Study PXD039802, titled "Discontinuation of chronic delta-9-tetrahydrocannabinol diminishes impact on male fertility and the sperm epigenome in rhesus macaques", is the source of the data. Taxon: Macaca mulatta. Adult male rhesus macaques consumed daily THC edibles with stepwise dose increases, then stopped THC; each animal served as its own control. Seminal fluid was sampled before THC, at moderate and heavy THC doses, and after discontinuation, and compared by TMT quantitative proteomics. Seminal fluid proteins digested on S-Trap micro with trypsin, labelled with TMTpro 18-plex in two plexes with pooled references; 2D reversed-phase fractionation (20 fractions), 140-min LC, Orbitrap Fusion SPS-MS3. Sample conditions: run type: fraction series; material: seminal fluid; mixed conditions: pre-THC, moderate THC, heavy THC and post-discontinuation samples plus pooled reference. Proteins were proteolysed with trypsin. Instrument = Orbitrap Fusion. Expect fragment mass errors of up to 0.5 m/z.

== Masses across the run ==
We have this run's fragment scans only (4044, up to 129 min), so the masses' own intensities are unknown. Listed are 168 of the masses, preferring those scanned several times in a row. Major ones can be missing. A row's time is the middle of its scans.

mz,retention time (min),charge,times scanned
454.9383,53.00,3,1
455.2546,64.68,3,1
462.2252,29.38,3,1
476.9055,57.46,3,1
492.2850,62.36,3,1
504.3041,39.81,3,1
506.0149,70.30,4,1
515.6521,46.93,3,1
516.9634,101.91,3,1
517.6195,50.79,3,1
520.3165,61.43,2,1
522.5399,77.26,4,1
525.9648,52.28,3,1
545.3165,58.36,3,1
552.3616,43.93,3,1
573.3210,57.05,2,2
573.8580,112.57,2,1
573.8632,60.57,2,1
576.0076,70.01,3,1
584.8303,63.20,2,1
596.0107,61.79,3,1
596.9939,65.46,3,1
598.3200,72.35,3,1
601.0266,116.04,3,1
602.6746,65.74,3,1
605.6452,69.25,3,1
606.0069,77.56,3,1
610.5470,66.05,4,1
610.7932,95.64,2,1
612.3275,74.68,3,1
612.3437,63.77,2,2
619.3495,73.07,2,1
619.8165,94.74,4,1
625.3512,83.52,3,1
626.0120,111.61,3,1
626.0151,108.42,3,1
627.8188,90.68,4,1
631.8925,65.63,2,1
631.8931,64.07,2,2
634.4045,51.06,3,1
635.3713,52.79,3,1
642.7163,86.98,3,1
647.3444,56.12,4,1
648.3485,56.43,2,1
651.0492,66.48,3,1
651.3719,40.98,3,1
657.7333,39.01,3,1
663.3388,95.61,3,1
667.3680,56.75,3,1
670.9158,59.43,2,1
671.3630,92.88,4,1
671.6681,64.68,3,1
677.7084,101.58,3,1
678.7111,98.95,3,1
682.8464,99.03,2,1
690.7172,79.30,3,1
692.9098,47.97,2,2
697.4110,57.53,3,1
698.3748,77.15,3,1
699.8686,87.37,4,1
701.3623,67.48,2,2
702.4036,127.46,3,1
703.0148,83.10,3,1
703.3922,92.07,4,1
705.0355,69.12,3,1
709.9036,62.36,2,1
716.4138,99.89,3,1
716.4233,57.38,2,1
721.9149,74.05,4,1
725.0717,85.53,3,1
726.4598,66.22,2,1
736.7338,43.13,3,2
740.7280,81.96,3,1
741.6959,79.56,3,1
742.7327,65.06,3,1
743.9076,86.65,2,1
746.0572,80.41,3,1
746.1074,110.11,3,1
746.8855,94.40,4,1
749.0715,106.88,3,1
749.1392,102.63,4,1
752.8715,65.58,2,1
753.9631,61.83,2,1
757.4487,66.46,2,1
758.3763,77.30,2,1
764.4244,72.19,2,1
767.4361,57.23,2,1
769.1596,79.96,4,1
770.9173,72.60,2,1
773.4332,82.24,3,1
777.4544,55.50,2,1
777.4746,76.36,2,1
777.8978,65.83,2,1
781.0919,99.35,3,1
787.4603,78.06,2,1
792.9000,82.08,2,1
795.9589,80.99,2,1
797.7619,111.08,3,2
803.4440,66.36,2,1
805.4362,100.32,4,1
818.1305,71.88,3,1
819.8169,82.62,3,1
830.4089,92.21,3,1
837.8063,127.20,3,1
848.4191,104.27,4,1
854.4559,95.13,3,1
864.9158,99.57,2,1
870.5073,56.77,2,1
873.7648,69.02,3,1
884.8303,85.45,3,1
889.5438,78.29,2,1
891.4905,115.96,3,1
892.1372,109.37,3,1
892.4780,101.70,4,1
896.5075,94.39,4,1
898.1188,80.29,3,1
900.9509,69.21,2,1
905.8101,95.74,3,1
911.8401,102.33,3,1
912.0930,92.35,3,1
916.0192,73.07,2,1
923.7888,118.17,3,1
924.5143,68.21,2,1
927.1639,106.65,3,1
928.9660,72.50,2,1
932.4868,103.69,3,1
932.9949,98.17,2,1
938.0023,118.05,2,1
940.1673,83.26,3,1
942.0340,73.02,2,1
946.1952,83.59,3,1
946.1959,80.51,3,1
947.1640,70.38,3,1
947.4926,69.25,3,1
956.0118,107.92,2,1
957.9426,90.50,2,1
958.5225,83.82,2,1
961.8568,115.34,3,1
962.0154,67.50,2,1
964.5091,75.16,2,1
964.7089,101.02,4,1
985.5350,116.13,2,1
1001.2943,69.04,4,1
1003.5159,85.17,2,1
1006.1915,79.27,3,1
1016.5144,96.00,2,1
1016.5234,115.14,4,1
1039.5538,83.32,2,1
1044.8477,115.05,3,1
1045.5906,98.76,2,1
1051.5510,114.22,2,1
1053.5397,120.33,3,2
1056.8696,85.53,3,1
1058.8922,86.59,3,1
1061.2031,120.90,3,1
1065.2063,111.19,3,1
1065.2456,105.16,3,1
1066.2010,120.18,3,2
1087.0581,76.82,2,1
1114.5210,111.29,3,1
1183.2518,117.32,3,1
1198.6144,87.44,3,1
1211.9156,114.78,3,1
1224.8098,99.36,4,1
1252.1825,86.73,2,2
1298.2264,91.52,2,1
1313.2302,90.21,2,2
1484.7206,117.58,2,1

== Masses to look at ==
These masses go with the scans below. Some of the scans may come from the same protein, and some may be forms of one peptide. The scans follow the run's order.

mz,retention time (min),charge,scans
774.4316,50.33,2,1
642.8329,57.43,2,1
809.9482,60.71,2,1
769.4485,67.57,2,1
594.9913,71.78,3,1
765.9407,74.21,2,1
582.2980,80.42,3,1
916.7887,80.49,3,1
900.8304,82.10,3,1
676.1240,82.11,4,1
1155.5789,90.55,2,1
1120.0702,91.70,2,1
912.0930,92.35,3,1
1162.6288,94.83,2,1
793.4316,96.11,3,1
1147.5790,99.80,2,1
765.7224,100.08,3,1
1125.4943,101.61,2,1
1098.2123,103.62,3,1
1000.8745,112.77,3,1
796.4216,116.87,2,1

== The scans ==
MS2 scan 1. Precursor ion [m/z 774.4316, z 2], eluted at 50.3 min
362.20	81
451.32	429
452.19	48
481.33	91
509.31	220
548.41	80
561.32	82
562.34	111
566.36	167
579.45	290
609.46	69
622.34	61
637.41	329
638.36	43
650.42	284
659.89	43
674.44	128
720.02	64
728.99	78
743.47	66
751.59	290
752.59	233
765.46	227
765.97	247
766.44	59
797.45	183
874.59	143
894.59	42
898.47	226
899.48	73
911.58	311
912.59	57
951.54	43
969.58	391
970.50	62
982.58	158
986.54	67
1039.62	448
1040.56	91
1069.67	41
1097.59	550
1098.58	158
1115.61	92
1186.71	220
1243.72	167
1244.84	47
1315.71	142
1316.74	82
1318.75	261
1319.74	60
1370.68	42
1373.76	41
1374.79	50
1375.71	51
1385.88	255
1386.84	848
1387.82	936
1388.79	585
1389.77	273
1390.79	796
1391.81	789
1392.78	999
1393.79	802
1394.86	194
Best candidate: [TMTpro]-GFGAC[Carbamidomethyl]TAQK[TMTpro], probability 99%
From: Prostate and testis expressed 3 (PATE3, A0A5F8A9N5)
Ions assigned: b(1) = 362.20, y(1) = 451.32, y(1) isotope = 452.19, a(2) = 481.33, b(2) = 509.31, b(3)-H2O = 548.41, y(2)-H2O = 561.32, y(2)-NH3 = 562.34, b(3) = 566.36, y(2) = 579.45, a(4) = 609.46, b(4) = 637.41, b(4) isotope = 638.36, y(3) = 650.42, y(4) = 751.59, precursor-H2O(2+) = 765.46, b(5) = 797.45, y(5)-NH3 = 894.59, b(6) = 898.47, b(6) isotope = 899.48, y(5) = 911.58, y(5) isotope = 912.59, b(7)-H2O = 951.54, b(7) = 969.58, b(7) isotope = 970.50, y(6) = 982.58, y(7) = 1039.62, y(7) isotope = 1040.56, a(8) = 1069.67, b(8) = 1097.59, b(8) isotope = 1098.58, y(8) = 1186.71

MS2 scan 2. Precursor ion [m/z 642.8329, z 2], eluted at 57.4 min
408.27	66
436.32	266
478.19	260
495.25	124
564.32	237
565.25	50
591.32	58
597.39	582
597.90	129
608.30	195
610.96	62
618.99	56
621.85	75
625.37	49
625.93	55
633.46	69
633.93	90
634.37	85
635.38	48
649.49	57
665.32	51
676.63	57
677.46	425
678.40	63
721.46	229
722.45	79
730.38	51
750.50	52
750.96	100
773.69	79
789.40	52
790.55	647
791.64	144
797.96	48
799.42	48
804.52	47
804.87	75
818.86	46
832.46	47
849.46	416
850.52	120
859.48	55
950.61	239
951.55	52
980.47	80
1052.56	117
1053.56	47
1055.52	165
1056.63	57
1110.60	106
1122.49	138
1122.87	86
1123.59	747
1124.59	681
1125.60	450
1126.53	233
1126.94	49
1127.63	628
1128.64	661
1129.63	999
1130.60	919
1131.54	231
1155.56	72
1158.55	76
Best candidate: [TMTpro]-MQIIC[Carbamidomethyl]C[Carbamidomethyl]R, probability 99%
From: Acrosomal vesicle protein 1 (ACRV1, F6VYA2)
Ions assigned: a(1) = 408.27, b(1) = 436.32, y(3)-NH3 = 478.19, y(3) = 495.25, b(2) = 564.32, b(2) isotope = 565.25, y(4)-NH3 = 591.32, y(4) = 608.30, precursor-H2O(2+) = 633.93, a(3) = 649.49, b(3) = 677.46, b(3) isotope = 678.40, y(5) = 721.46, y(5) isotope = 722.45, b(4) = 790.55, b(4) isotope = 791.64, y(6)-NH3 = 832.46, y(6) = 849.46, y(6) isotope = 850.52, b(5) = 950.61, b(5) isotope = 951.55, b(6) = 1110.60

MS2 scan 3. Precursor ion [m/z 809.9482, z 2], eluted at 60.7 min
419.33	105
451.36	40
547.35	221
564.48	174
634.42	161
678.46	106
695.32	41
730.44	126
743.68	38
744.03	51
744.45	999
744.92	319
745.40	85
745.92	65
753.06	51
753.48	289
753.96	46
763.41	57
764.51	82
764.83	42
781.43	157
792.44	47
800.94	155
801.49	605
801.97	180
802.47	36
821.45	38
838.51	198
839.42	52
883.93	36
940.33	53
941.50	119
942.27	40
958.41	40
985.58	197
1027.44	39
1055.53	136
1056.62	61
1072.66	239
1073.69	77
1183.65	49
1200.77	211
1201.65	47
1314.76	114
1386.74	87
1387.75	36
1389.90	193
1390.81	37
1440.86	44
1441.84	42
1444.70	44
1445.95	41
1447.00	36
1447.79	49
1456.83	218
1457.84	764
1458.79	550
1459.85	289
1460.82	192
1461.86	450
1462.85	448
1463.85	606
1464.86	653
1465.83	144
Best candidate: [TMTpro]-NQSFC[Carbamidomethyl]NK[TMTpro]I, probability 99%
From: Acrosomal vesicle protein 1 (ACRV1, F6VYA2)
Ions assigned: b(1) = 419.33, b(2) = 547.35, y(2) = 564.48, b(3) = 634.42, y(3) = 678.46, b(7)(2+) = 744.45, a(4) = 753.48, b(4)-H2O = 763.41, b(4)-NH3 = 764.51, b(4) = 781.43, precursor-H2O(2+) = 800.94, y(4)-NH3 = 821.45, y(4) = 838.51, y(4) isotope = 839.42, b(5) = 941.50, y(5) = 985.58, b(6) = 1055.53, b(6) isotope = 1056.62, y(6) = 1072.66, y(6) isotope = 1073.69, y(7)-NH3 = 1183.65, y(7) = 1200.77, y(7) isotope = 1201.65

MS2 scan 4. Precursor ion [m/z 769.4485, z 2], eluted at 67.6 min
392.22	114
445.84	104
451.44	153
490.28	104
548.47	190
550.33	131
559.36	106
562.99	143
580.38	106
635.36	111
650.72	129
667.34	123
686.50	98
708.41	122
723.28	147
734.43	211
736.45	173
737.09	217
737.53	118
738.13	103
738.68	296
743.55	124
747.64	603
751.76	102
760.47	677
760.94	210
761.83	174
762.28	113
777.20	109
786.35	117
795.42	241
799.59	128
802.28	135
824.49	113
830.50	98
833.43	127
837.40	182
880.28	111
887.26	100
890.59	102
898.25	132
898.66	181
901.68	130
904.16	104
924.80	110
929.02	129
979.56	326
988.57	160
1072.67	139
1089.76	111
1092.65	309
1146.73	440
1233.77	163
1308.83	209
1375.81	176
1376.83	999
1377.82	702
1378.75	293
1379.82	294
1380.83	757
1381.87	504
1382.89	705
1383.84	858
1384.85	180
Best candidate: [TMTpro]-SGTSASLAITGLR, probability 99%
From: Ig-like domain-containing protein (A0A1D5R940)
Ions assigned: b(1) = 392.22, y(9)(2+) = 451.44, b(3) = 550.33, y(5) = 559.36, b(5) = 708.41, y(7) = 743.55, precursor-H2O(2+) = 760.47, b(6) = 795.42, y(8) = 830.50, b(7)-H2O = 890.59, y(9) = 901.68, b(8) = 979.56, y(10) = 988.57, y(11)-NH3 = 1072.67, y(11) = 1089.76, b(9) = 1092.65, y(12) = 1146.73

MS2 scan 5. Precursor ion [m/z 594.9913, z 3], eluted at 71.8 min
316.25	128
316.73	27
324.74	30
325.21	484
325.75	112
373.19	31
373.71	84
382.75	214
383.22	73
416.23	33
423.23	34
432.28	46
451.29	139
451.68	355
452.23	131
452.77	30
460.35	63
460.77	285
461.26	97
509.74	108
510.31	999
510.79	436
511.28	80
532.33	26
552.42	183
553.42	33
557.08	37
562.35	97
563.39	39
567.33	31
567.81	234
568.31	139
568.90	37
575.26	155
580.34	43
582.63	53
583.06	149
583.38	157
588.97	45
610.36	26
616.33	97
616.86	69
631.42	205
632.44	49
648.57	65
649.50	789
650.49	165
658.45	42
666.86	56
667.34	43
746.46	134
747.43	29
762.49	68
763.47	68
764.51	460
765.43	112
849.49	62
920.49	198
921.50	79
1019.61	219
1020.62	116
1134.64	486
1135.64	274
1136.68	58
Best candidate: [TMTpro]-MYYSAVDPTK[TMTpro], probability 99%
From: Ceruloplasmin (CP, F7GFB4)
Ions assigned: y(3)(2+) = 325.21, y(4)(2+) = 382.75, y(5)(2+) = 432.28, y(1) = 451.29, b(5)-H2O(2+) = 451.68, b(5)(2+) = 460.77, b(6)(2+) = 510.31, y(2) = 552.42, y(2) isotope = 553.42, b(7)(2+) = 567.81, b(8)(2+) = 616.33, y(3)-H2O = 631.42, y(3) = 649.50, y(3) isotope = 650.49, b(9)(2+) = 666.86, y(4)-H2O = 746.46, y(4)-H2O isotope = 747.43, b(3) = 762.49, y(4) = 764.51, y(4) isotope = 765.43, b(4) = 849.49, b(5) = 920.49, b(5) isotope = 921.50, b(6) = 1019.61, b(6) isotope = 1020.62, b(7) = 1134.64, b(7) isotope = 1135.64

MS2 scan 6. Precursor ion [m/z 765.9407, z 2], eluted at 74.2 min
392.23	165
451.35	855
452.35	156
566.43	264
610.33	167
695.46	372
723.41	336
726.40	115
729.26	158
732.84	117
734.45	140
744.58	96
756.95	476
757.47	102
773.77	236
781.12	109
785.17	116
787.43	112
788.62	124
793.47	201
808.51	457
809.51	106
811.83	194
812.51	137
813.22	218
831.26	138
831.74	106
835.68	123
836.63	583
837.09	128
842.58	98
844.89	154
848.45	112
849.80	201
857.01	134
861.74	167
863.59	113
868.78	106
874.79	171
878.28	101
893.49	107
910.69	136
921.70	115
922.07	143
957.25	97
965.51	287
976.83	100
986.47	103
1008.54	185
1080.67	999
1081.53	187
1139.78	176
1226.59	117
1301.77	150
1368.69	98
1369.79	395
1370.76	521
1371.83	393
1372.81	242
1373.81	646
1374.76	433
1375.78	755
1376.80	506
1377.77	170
Best candidate: [TMTpro]-SMSLLEDK[TMTpro], probability 99%
From: Carboxypeptidase (SCPEP1, H9ZBZ0)
Ions assigned: b(1) = 392.23, y(1) = 451.35, y(1) isotope = 452.35, y(2) = 566.43, b(3) = 610.33, y(3) = 695.46, b(4) = 723.41, precursor-H2O(2+) = 756.95, y(4) = 808.51, y(4) isotope = 809.51, b(5) = 836.63, y(5) = 921.70, b(6) = 965.51, y(6) = 1008.54, b(7) = 1080.67, b(7) isotope = 1081.53, y(7) = 1139.78

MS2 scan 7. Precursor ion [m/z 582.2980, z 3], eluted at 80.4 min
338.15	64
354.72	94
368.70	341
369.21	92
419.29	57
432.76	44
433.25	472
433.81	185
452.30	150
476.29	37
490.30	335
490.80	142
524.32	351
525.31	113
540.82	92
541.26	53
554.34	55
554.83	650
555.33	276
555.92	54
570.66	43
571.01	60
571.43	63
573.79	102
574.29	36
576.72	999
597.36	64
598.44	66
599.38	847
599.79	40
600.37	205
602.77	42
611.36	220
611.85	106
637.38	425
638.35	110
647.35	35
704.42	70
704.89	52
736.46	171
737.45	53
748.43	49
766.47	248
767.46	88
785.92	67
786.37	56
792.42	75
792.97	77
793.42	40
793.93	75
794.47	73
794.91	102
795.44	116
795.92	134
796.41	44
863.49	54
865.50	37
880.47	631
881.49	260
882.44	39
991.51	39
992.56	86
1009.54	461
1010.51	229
Best candidate: [TMTpro]-FFHENEIWYR, probability 99%
From: Coagulation factor XII (F12, F7FY72)
Ions assigned: y(2) = 338.15, b(3)(2+) = 368.70, b(4)(2+) = 433.25, b(1) = 452.30, b(5)(2+) = 490.30, y(3) = 524.32, y(3) isotope = 525.31, b(6)(2+) = 554.83, a(2) = 571.43, y(8)(2+) = 573.79, precursor-H2O(3+) = 576.72, b(2) = 599.38, b(7)(2+) = 611.36, y(4) = 637.38, y(4) isotope = 638.35, y(9)(2+) = 647.35, b(8)(2+) = 704.42, b(3) = 736.46, b(3) isotope = 737.45, y(5)-H2O = 748.43, y(5) = 766.47, y(5) isotope = 767.46, b(9)(2+) = 785.92, y(6)-NH3 = 863.49, b(4) = 865.50, y(6) = 880.47, y(6) isotope = 881.49, y(7)-H2O = 991.51, y(7) = 1009.54, y(7) isotope = 1010.51

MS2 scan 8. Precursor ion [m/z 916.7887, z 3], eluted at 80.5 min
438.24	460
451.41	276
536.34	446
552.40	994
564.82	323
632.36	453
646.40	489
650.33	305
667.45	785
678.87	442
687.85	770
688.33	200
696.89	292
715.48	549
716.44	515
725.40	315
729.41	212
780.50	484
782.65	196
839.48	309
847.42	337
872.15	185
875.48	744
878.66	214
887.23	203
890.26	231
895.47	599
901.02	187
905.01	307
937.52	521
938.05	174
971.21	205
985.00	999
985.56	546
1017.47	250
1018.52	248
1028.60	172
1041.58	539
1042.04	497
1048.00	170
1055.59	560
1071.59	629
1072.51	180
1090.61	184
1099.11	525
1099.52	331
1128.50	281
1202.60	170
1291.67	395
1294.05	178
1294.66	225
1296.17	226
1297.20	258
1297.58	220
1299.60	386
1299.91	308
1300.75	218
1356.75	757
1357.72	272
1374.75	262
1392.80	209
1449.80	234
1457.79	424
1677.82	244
Best candidate: [TMTpro]-LC[Carbamidomethyl]HC[Carbamidomethyl]PVGYTGPFC[Carbamidomethyl]DLDTK[TMTpro], probability 99%
From: Coagulation factor XII (F12, F7FY72)
Ions assigned: b(4)(2+) = 438.24, y(1) = 451.41, b(6)(2+) = 536.34, y(2) = 552.40, b(7)(2+) = 564.82, b(8)(2+) = 646.40, y(3) = 667.45, y(9)(2+) = 678.87, b(9)(2+) = 696.89, b(3) = 715.48, b(10)(2+) = 725.40, y(10)(2+) = 729.41, y(4) = 780.50, y(12)(2+) = 839.48, b(12)(2+) = 847.42, b(4) = 875.48, y(5) = 895.47, y(14)(2+) = 937.52, b(14)(2+) = 985.00, y(15)(2+) = 1017.47, b(15)(2+) = 1041.58, y(6) = 1055.59, b(6) = 1071.59, b(6) isotope = 1072.51, b(16)(2+) = 1099.11, b(7) = 1128.50, y(7) = 1202.60, b(8) = 1291.67, y(8) = 1299.60, y(9) = 1356.75, y(9) isotope = 1357.72, b(9)-H2O = 1374.75, b(9) = 1392.80, b(10) = 1449.80, y(10) = 1457.79, y(12) = 1677.82

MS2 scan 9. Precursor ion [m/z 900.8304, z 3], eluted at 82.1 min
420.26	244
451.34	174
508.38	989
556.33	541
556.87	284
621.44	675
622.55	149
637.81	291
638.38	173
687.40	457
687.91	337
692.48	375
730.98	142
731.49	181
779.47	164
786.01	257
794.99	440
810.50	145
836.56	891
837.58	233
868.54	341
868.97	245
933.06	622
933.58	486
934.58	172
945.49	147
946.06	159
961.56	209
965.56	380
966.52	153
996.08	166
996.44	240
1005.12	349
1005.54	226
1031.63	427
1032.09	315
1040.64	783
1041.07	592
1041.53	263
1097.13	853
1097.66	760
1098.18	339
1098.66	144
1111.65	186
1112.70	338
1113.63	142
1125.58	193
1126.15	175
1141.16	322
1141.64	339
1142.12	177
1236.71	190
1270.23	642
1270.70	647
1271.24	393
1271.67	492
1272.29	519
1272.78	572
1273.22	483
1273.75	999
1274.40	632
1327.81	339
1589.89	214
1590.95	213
Best candidate: [TMTpro]-DSGK[TMTpro]DYVSQFEGSALGK[TMTpro], probability 99%
From: Apolipoprotein A-I (APOA1, F7FQM7)
Ions assigned: b(1) = 420.26, y(1) = 451.34, y(2) = 508.38, b(5)(2+) = 556.33, y(8)(2+) = 556.87, y(3) = 621.44, y(3) isotope = 622.55, b(6)(2+) = 637.81, b(7)(2+) = 687.40, y(4) = 692.48, b(8)(2+) = 730.98, y(5) = 779.47, b(9)-H2O(2+) = 786.01, b(9)(2+) = 794.99, y(6) = 836.56, y(6) isotope = 837.58, b(10)(2+) = 868.54, b(11)(2+) = 933.06, b(12)(2+) = 961.56, y(7) = 965.56, y(7) isotope = 966.52, b(13)-H2O(2+) = 996.08, b(13)(2+) = 1005.12, b(14)(2+) = 1040.64, b(15)(2+) = 1097.13, y(15)(2+) = 1097.66, b(5) = 1111.65, y(8) = 1112.70, y(8) isotope = 1113.63, b(16)(2+) = 1125.58, y(16)(2+) = 1141.16, y(10) = 1327.81, y(12) = 1589.89, y(12) isotope = 1590.95

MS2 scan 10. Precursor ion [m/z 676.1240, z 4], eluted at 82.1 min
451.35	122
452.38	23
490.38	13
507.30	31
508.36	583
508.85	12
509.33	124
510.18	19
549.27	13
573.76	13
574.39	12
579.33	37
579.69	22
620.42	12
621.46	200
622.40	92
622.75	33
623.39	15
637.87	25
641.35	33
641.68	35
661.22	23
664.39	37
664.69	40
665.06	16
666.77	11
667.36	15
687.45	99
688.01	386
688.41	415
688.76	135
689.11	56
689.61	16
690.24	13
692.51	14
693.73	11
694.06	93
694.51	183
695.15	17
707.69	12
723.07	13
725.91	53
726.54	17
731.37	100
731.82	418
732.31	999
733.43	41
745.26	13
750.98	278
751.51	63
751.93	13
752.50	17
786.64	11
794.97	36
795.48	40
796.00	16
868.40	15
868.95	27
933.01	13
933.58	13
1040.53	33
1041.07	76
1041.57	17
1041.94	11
Best candidate: [TMTpro]-DSGK[TMTpro]DYVSQFEGSALGK[TMTpro] isolated at M+1, probability 98%
From: Apolipoprotein A-I (APOA1, F7FQM7)
Ions assigned: y(1) = 451.35, y(1) isotope = 452.38, b(2) = 507.30, y(2) = 508.36, y(3) = 621.46, y(3) isotope = 622.40, b(6)(2+) = 637.87, y(10)(2+) = 664.69, b(7)(2+) = 687.45, b(8)(2+) = 731.37, y(15)(3+) = 732.31, b(9)(2+) = 794.97, b(14)(2+) = 1040.53

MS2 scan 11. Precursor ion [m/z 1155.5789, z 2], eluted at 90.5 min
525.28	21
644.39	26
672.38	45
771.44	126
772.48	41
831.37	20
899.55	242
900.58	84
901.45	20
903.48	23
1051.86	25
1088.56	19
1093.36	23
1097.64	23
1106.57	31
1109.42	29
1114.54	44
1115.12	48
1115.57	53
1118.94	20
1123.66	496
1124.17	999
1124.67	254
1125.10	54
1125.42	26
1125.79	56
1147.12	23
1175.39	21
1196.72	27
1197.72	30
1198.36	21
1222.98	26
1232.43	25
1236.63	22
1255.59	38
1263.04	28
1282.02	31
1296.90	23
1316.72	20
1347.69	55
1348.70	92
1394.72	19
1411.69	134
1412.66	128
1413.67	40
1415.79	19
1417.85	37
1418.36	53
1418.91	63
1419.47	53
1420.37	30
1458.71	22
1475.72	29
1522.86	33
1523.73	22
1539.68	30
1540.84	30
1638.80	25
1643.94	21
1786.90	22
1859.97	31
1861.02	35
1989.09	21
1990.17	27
Best candidate: [TMTpro]-GYFVQPTVFSNVTDEM[Oxidation]R, probability 99%
From: aldehyde dehydrogenase (NAD(+)) (ALDH1A1, A0A5F7ZL92)
Ions assigned: b(2) = 525.28, a(3) = 644.39, b(3) = 672.38, b(4) = 771.44, b(4) isotope = 772.48, b(5) = 899.55, b(5) isotope = 900.58, b(7) = 1097.64, y(9) = 1114.54, b(8) = 1196.72, y(12)-NH3 = 1394.72, y(12) = 1411.69, y(12) isotope = 1412.66, y(13) = 1539.68, y(13) isotope = 1540.84, y(14) = 1638.80, b(12) = 1643.94, b(14) = 1859.97, b(14) isotope = 1861.02, b(15) = 1989.09, b(15) isotope = 1990.17

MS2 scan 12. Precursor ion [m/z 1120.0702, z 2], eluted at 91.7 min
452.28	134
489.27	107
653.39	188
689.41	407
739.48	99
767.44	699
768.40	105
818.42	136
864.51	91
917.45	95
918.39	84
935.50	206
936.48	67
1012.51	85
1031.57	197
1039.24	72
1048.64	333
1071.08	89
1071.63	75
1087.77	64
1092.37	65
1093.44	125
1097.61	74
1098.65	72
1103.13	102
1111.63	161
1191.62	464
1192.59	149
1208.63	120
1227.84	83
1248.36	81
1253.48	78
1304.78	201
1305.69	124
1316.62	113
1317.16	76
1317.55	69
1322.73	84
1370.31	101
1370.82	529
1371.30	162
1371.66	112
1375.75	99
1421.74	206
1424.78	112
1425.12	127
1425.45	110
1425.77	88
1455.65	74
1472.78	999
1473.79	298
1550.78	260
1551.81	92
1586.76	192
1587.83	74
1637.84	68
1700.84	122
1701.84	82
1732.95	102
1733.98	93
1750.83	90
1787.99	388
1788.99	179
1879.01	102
Best candidate: [TMTpro]-FSNNPALC[Carbamidomethyl]NVESIQWR, probability 99%
From: Epidermal growth factor receptor (EGFR, P55245)
Ions assigned: b(1) = 452.28, y(3) = 489.27, b(3) = 653.39, y(5) = 689.41, a(4) = 739.48, b(4) = 767.44, b(4) isotope = 768.40, y(6) = 818.42, b(5) = 864.51, y(7) or b(6)-H2O = 917.45, b(6) = 935.50, b(6) isotope = 936.48, y(8) or b(7)-NH3 = 1031.57, b(7) = 1048.64, y(9) = 1191.62, y(9) isotope = 1192.59, b(8) = 1208.63, y(10) or b(9)-H2O = 1304.78, b(9) = 1322.73, y(11) = 1375.75, b(10) = 1421.74, y(12)-NH3 = 1455.65, y(12) = 1472.78, y(12) isotope = 1473.79, b(11) = 1550.78, b(11) isotope = 1551.81, y(13) = 1586.76, y(13) isotope = 1587.83, b(12) = 1637.84, y(14) = 1700.84, y(14) isotope = 1701.84, b(13)-H2O = 1732.95, b(13)-H2O isotope = 1733.98, b(13) = 1750.83, y(15) = 1787.99, y(15) isotope = 1788.99, b(14) = 1879.01

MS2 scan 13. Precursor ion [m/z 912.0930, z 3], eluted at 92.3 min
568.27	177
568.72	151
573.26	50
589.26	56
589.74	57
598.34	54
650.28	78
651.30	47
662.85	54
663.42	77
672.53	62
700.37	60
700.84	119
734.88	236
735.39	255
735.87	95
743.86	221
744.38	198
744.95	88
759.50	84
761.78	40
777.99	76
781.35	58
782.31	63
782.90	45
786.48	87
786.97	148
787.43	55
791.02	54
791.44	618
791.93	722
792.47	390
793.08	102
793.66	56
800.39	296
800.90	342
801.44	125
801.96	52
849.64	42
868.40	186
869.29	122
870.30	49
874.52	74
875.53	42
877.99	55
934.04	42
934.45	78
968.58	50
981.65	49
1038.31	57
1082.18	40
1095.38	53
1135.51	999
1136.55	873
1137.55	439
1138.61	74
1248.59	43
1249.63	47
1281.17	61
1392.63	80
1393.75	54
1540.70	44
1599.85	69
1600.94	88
Best candidate: [TMTpro]-MHSVN[Deamidated]GYTFGSLPGLSMC[Carbamidomethyl]AEDR, probability 95%
From: Ceruloplasmin (CP, F7GFB4)
Ions assigned: y(10)(2+) = 568.27, b(2) = 573.26, b(8)(2+) = 598.34, y(5) = 650.28, b(10)(2+) = 700.37, b(11)-H2O(2+) = 734.88, b(11)(2+) = 743.86, b(4) = 759.50, y(6) = 781.35, b(12)-H2O(2+) = 791.44, b(12)(2+) = 800.39, y(7) = 868.40, y(7) isotope = 869.29, b(5) = 874.52, b(5) isotope = 875.53, b(15)(2+) = 934.04, y(8) = 981.65, y(10) = 1135.51, y(10) isotope = 1136.55, y(11) = 1248.59, y(13) = 1392.63, y(13) isotope = 1393.75, b(12) = 1599.85

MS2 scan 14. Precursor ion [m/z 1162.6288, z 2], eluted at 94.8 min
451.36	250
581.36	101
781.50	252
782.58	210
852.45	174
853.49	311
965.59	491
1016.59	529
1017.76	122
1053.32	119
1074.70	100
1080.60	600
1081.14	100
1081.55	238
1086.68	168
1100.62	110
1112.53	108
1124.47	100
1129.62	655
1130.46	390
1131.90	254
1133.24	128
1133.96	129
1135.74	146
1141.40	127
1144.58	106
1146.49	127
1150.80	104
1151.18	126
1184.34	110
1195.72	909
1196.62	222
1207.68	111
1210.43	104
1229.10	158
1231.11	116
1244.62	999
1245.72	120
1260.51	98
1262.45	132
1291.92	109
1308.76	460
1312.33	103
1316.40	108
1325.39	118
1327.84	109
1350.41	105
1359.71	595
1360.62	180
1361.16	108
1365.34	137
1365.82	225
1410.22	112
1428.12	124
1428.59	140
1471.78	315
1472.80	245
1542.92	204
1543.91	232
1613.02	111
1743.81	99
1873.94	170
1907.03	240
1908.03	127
Best candidate: [TMTpro]-LYSNAYLN[Deamidated]DLAGC[Carbamidomethyl]IK[TMTpro], probability 99%
From: aldehyde dehydrogenase (NAD(+)) (ALDH1A1, A0A5F7ZL92)
Ions assigned: y(1) = 451.36, b(2) = 581.36, y(4) = 781.50, y(5) = 852.45, b(5) = 853.49, y(6) = 965.59, b(6) = 1016.59, b(6) isotope = 1017.76, y(7) = 1080.60, b(7) = 1129.62, b(7) isotope = 1130.46, y(8) = 1195.72, y(8) isotope = 1196.62, b(8) = 1244.62, b(8) isotope = 1245.72, y(9) = 1308.76, b(9) = 1359.71, b(9) isotope = 1360.62, y(10) = 1471.78, b(10) = 1472.80, y(11) = 1542.92, b(11) = 1543.91, b(13)-NH3 or y(13) = 1743.81, b(14) = 1873.94, y(14) = 1907.03, y(14) isotope = 1908.03

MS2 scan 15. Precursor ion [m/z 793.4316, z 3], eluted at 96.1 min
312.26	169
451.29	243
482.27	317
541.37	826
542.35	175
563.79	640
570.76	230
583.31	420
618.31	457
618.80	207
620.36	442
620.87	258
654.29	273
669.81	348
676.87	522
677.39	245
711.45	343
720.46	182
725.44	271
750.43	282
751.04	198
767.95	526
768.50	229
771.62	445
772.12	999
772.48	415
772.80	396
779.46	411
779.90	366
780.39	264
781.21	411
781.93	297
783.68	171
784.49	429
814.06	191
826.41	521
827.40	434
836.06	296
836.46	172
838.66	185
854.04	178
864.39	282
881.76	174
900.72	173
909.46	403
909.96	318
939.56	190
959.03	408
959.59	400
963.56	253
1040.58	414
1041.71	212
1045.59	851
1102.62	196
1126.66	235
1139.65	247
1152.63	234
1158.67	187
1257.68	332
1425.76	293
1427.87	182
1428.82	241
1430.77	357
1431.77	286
Best candidate: [TMTpro]-DGSSGGVVYLVTITAAGVDHR, probability 99%
From: Proteasome subunit beta (EGK_14766, A0A8J8XMR4)
Ions assigned: y(2) = 312.26, y(11)(2+) or y(17)-H2O(3+) = 570.76, y(5) = 583.31, b(10)(2+) = 620.36, y(6) = 654.29, b(11)(2+) = 669.81, b(12)-H2O(2+) = 711.45, b(12)(2+) = 720.46, y(7) = 725.44, b(13)-H2O(2+) = 767.95, y(8) = 826.41, y(16)(2+) = 836.06, b(15)-H2O(2+) = 854.04, b(7) or y(17)(2+) = 864.39, y(9) = 939.56, b(8) = 963.56, y(10) = 1040.58, y(10) isotope = 1041.71, b(20)(2+) = 1102.62, b(9) = 1126.66, y(11) = 1139.65

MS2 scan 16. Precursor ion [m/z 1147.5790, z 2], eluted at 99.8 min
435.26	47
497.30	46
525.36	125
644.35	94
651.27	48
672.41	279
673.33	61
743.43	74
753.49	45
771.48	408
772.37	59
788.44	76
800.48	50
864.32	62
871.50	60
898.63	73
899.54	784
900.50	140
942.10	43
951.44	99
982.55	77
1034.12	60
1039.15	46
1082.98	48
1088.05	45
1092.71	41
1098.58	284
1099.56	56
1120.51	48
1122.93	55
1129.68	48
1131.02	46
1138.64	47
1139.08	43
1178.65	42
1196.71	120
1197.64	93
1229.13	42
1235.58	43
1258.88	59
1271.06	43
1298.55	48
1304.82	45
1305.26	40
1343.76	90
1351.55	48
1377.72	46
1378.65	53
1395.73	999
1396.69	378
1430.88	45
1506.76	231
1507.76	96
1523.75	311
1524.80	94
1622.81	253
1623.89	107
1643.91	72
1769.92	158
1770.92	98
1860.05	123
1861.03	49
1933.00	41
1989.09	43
Against scan 11, the neutral mass is about 16.00 Da lighter. Recurring here: scan 11's b(2), b(3), b(4), b(5), b(8), b(12), b(14) and b(15). Shifted by that mass: that scan's y(9) to 1098.58, y(12) to 1395.73, y(13) to 1523.75, y(14) to 1622.81.
Best candidate: [TMTpro]-GYFVQPTVFSNVTDEMR, probability 99%
From: aldehyde dehydrogenase (NAD(+)) (ALDH1A1, A0A5F7ZL92)
Ions assigned: y(3) = 435.26, a(2) = 497.30, b(2) = 525.36, a(3) = 644.35, y(5) = 651.27, b(3) = 672.41, b(3) isotope = 673.33, a(4) = 743.43, b(4)-H2O = 753.49, b(4) = 771.48, b(4) isotope = 772.37, y(7) = 864.32, a(5) = 871.50, b(5) = 899.54, b(5) isotope = 900.50, y(8) = 951.44, y(9) = 1098.58, y(9) isotope = 1099.56, precursor-H2O(2+) = 1138.64, b(8)-H2O = 1178.65, b(8) = 1196.71, y(10) = 1197.64, y(11) = 1298.55, b(9) = 1343.76, y(12)-H2O = 1377.72, y(12)-NH3 = 1378.65, y(12) = 1395.73, y(12) isotope = 1396.69, b(10) = 1430.88, y(13)-NH3 = 1506.76, y(13)-NH3 isotope = 1507.76, y(13) = 1523.75, y(13) isotope = 1524.80, y(14) = 1622.81, y(14) isotope = 1623.89, b(12) = 1643.91, y(15) = 1769.92, y(15) isotope = 1770.92, b(14) = 1860.05, b(14) isotope = 1861.03, y(16) = 1933.00, b(15) = 1989.09

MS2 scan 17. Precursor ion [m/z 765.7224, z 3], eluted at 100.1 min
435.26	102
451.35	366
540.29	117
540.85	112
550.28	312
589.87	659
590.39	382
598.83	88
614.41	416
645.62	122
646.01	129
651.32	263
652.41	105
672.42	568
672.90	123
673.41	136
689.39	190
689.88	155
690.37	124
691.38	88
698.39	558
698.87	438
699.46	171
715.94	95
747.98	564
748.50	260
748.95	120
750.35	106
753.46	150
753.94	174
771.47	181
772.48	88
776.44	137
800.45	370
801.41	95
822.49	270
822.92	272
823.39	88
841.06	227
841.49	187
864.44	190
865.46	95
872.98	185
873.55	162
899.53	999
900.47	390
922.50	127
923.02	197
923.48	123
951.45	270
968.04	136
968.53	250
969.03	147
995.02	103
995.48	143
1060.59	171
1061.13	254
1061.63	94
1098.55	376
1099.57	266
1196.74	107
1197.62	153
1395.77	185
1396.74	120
Best candidate: [TMTpro]-GYFVQPTVFSNVTDEMR isolated at M+1, probability 99%
From: aldehyde dehydrogenase (NAD(+)) (ALDH1A1, A0A5F7ZL92)
Ions assigned: y(3) = 435.26, y(4) = 550.28, b(8)-H2O(2+) = 589.87, b(8)(2+) = 598.83, y(5) = 651.32, y(5) isotope = 652.41, b(3) or b(9)(2+) = 672.42, y(12)(2+) = 698.39, b(10)(2+) = 715.94, y(6) = 750.35, b(4)-H2O or y(13)-H2O(2+) = 753.46, b(4) = 771.47, b(4) isotope = 772.48, b(12)(2+) = 822.49, y(7) = 864.44, y(7) isotope = 865.46, b(13)(2+) = 872.98, b(5) = 899.53, b(5) isotope = 900.47, y(8) = 951.45, b(15)(2+) = 995.02, b(16)(2+) = 1060.59, y(9) = 1098.55, y(9) isotope = 1099.57, b(8) = 1196.74, y(10) = 1197.62, y(12) = 1395.77, y(12) isotope = 1396.74

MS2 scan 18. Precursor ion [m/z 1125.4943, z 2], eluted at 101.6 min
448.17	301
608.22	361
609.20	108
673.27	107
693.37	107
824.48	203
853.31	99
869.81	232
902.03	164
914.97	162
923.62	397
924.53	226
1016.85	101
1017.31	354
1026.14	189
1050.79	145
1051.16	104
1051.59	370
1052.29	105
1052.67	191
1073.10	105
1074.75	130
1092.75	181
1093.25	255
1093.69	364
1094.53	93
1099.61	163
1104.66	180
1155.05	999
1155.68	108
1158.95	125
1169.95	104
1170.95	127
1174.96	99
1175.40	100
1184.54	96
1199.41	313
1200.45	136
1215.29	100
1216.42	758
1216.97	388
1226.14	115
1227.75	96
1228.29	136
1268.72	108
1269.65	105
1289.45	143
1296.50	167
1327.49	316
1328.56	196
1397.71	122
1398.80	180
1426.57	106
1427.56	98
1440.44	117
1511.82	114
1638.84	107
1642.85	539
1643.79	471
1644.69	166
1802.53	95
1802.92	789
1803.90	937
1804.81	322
Best candidate: [TMTpro]-LQFMVQGC[Carbamidomethyl]ENMC[Carbamidomethyl]PSMN, probability 99%
From: Acrosomal vesicle protein 1 (ACRV1, F6VYA2)
Ions assigned: y(4) = 448.17, y(5) = 608.22, y(5) isotope = 609.20, b(3) = 693.37, b(4) = 824.48, y(7) = 853.31, b(5) = 923.62, b(5) isotope = 924.53, b(6) = 1051.59, y(10) = 1199.41, y(10) isotope = 1200.45, b(8) = 1268.72, b(8) isotope = 1269.65, y(11) = 1327.49, y(11) isotope = 1328.56, b(9) = 1397.71, y(12) = 1426.57, y(12) isotope = 1427.56, b(10) = 1511.82, b(11) = 1642.85, b(11) isotope = 1643.79, b(12) = 1802.92, b(12) isotope = 1803.90

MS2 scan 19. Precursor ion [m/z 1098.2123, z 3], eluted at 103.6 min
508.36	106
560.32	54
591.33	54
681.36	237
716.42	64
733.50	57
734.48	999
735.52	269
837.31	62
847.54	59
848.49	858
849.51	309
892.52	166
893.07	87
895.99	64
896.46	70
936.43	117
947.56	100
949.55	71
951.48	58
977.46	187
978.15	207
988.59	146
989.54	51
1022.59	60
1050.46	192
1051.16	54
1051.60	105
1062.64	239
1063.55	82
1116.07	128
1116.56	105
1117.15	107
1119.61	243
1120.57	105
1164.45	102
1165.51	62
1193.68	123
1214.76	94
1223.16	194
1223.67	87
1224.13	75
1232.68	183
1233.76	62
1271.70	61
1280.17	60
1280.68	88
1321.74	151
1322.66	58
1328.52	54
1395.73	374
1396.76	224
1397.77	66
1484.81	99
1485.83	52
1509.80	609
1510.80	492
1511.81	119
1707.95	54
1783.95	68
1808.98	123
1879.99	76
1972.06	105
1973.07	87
Best candidate: [TMTpro]-DTC[Carbamidomethyl]PPLMLYNPTTYQMDVNPEGK[TMTpro], probability 99%
From: Epidermal growth factor receptor (EGFR, P55245)
Ions assigned: y(2) = 508.36, b(7)(2+) = 560.32, b(3) = 681.36, y(4)-H2O = 716.42, y(4) = 734.48, y(4) isotope = 735.52, a(5) = 847.54, y(5) = 848.49, y(5) isotope = 849.51, y(13)(2+) = 892.52, b(13)-H2O(2+) = 895.99, y(6) = 947.56, y(14)(2+) = 949.55, b(14)-H2O(2+) = 977.46, b(6) = 988.59, b(6) isotope = 989.54, b(15)(2+) = 1050.46, y(7) = 1062.64, y(7) isotope = 1063.55, b(16)(2+) = 1116.07, b(7) = 1119.61, b(7) isotope = 1120.57, y(8) = 1193.68, b(18)(2+) = 1223.16, b(8) = 1232.68, b(8) isotope = 1233.76, b(19)(2+) = 1280.17, y(9) = 1321.74, y(9) isotope = 1322.66, b(9) = 1395.73, b(9) isotope = 1396.76, y(10) = 1484.81, y(10) isotope = 1485.83, b(10) = 1509.80, b(10) isotope = 1510.80, b(12) = 1707.95, y(13) = 1783.95, b(13) = 1808.98, y(14)-H2O = 1879.99, b(14) = 1972.06, b(14) isotope = 1973.07

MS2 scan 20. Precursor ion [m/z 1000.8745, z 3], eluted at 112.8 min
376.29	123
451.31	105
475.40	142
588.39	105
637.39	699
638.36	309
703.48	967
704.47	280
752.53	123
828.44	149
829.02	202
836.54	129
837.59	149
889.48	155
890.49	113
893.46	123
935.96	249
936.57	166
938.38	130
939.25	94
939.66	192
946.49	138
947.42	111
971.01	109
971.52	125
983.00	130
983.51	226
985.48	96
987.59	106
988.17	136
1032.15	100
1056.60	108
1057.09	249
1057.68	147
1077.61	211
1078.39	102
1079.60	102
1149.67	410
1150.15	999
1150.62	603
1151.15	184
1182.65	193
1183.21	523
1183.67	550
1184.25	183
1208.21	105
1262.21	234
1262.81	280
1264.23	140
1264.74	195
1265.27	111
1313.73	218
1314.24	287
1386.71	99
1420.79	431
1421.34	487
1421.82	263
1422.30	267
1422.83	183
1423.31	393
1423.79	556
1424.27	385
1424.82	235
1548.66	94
Best candidate: [TMTpro]-AVIDWPTEEGK[TMTpro]EVWDYVTVR, probability 99%
From: Carboxypeptidase (SCPEP1, H9ZBZ0)
Ions assigned: b(1) = 376.29, b(2) = 475.40, b(3) = 588.39, y(5) = 637.39, y(5) isotope = 638.36, b(4) = 703.48, b(4) isotope = 704.47, y(6) = 752.53, y(11)(2+) = 828.44, b(5) = 889.48, b(5) isotope = 890.49, y(12)(2+) = 893.46, y(7) = 938.38, y(7) isotope = 939.25, b(12)(2+) = 983.00, b(13)(2+) = 1032.15, y(15)(2+) = 1056.60, y(16)(2+) = 1149.67, b(15)(2+) = 1182.65

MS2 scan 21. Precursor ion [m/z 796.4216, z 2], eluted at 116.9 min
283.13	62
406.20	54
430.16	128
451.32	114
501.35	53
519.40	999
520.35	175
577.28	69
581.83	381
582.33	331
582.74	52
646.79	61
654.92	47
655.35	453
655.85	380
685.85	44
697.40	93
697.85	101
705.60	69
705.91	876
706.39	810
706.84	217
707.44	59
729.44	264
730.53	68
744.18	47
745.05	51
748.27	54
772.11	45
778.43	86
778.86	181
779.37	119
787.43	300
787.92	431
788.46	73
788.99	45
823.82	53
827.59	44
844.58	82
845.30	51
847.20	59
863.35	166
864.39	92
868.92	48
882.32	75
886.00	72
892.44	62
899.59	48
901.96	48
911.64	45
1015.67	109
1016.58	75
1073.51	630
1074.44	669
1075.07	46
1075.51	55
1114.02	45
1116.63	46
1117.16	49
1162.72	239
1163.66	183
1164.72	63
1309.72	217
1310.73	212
Best candidate: [TMTpro]-TIPIDGNFFTY, probability 99%
From: aldehyde dehydrogenase (NAD(+)) (ALDH1A1, A0A5F7ZL92)
Ions assigned: y(2) = 283.13, b(1) = 406.20, y(3) = 430.16, b(2)-H2O = 501.35, b(2) = 519.40, b(2) isotope = 520.35, y(4) = 577.28, b(4) = 729.44, b(4) isotope = 730.53, y(6) = 748.27, precursor-H2O(2+) = 787.43, b(5) = 844.58, y(7)-H2O = 845.30, y(7) = 863.35, y(7) isotope = 864.39, b(7) = 1015.67, b(7) isotope = 1016.58, y(9) = 1073.51, b(8) = 1162.72, b(8) isotope = 1163.66, b(9) = 1309.72, b(9) isotope = 1310.73

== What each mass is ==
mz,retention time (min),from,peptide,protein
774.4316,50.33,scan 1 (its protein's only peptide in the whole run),[TMTpro]-GFGAC[Carbamidomethyl]TAQK[TMTpro],PATE3 (rests on one peptide)
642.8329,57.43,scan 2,[TMTpro]-MQIIC[Carbamidomethyl]C[Carbamidomethyl]R,ACRV1
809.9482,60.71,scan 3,[TMTpro]-NQSFC[Carbamidomethyl]NK[TMTpro]I,ACRV1
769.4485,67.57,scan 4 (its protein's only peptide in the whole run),[TMTpro]-SGTSASLAITGLR,Ig-like domain-containing protein (A0A1D5R940) (rests on one peptide)
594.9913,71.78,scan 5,[TMTpro]-MYYSAVDPTK[TMTpro],Ceruloplasmin (F7GFB4)
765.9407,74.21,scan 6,[TMTpro]-SMSLLEDK[TMTpro],SCPEP1
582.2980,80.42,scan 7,[TMTpro]-FFHENEIWYR,F12
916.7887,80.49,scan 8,[TMTpro]-LC[Carbamidomethyl]HC[Carbamidomethyl]PVGYTGPFC[Carbamidomethyl]DLDTK[TMTpro],F12
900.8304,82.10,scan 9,[TMTpro]-DSGK[TMTpro]DYVSQFEGSALGK[TMTpro],APOA1
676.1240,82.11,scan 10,[TMTpro]-DSGK[TMTpro]DYVSQFEGSALGK[TMTpro] isolated at M+1,APOA1
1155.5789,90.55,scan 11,[TMTpro]-GYFVQPTVFSNVTDEM[Oxidation]R,ALDH1A1
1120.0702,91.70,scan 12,[TMTpro]-FSNNPALC[Carbamidomethyl]NVESIQWR,EGFR
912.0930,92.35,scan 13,[TMTpro]-MHSVN[Deamidated]GYTFGSLPGLSMC[Carbamidomethyl]AEDR,Ceruloplasmin (F7GFB4)
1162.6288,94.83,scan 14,[TMTpro]-LYSNAYLN[Deamidated]DLAGC[Carbamidomethyl]IK[TMTpro],ALDH1A1
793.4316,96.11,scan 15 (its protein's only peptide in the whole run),[TMTpro]-DGSSGGVVYLVTITAAGVDHR,Proteasome subunit beta (A0A8J8XMR4) (rests on one peptide)
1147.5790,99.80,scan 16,[TMTpro]-GYFVQPTVFSNVTDEMR,ALDH1A1
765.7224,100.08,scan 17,[TMTpro]-GYFVQPTVFSNVTDEMR isolated at M+1,ALDH1A1
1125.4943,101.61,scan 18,[TMTpro]-LQFMVQGC[Carbamidomethyl]ENMC[Carbamidomethyl]PSMN,ACRV1
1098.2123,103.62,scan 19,[TMTpro]-DTC[Carbamidomethyl]PPLMLYNPTTYQMDVNPEGK[TMTpro],EGFR
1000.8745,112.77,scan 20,[TMTpro]-AVIDWPTEEGK[TMTpro]EVWDYVTVR,SCPEP1
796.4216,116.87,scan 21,[TMTpro]-TIPIDGNFFTY,ALDH1A1

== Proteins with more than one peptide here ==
- Scans 2, 3 and 18: 3 peptides of Acrosomal vesicle protein 1 (ACRV1, F6VYA2). These scans cover residues 248-263 and 271-285 of its 285 residues.
- Scans 5 and 13: 2 peptides of Ceruloplasmin (CP, F7GFB4). These scans cover residues 259-280 and 538-547 of its 1090 residues.
- Scans 6 and 20: 2 peptides of Carboxypeptidase (SCPEP1, H9ZBZ0). These scans cover residues 27-46 and 218-225 of its 452 residues.
- Scans 7 and 8: 2 peptides of Coagulation factor XII (F12, F7FY72). These scans cover residues 143-152 and 197-214 of its 615 residues.
- Scans 11, 14, 16, 17 and 21: 3 peptides of aldehyde dehydrogenase (NAD(+)) (ALDH1A1, A0A5F7ZL92). These scans cover residues 140-154, 170-180 and 405-421 of its 527 residues.
- Scans 12 and 19: 2 peptides of Epidermal growth factor receptor (EGFR, P55245). These scans cover residues 150-165 and 262-284 of its 1210 residues.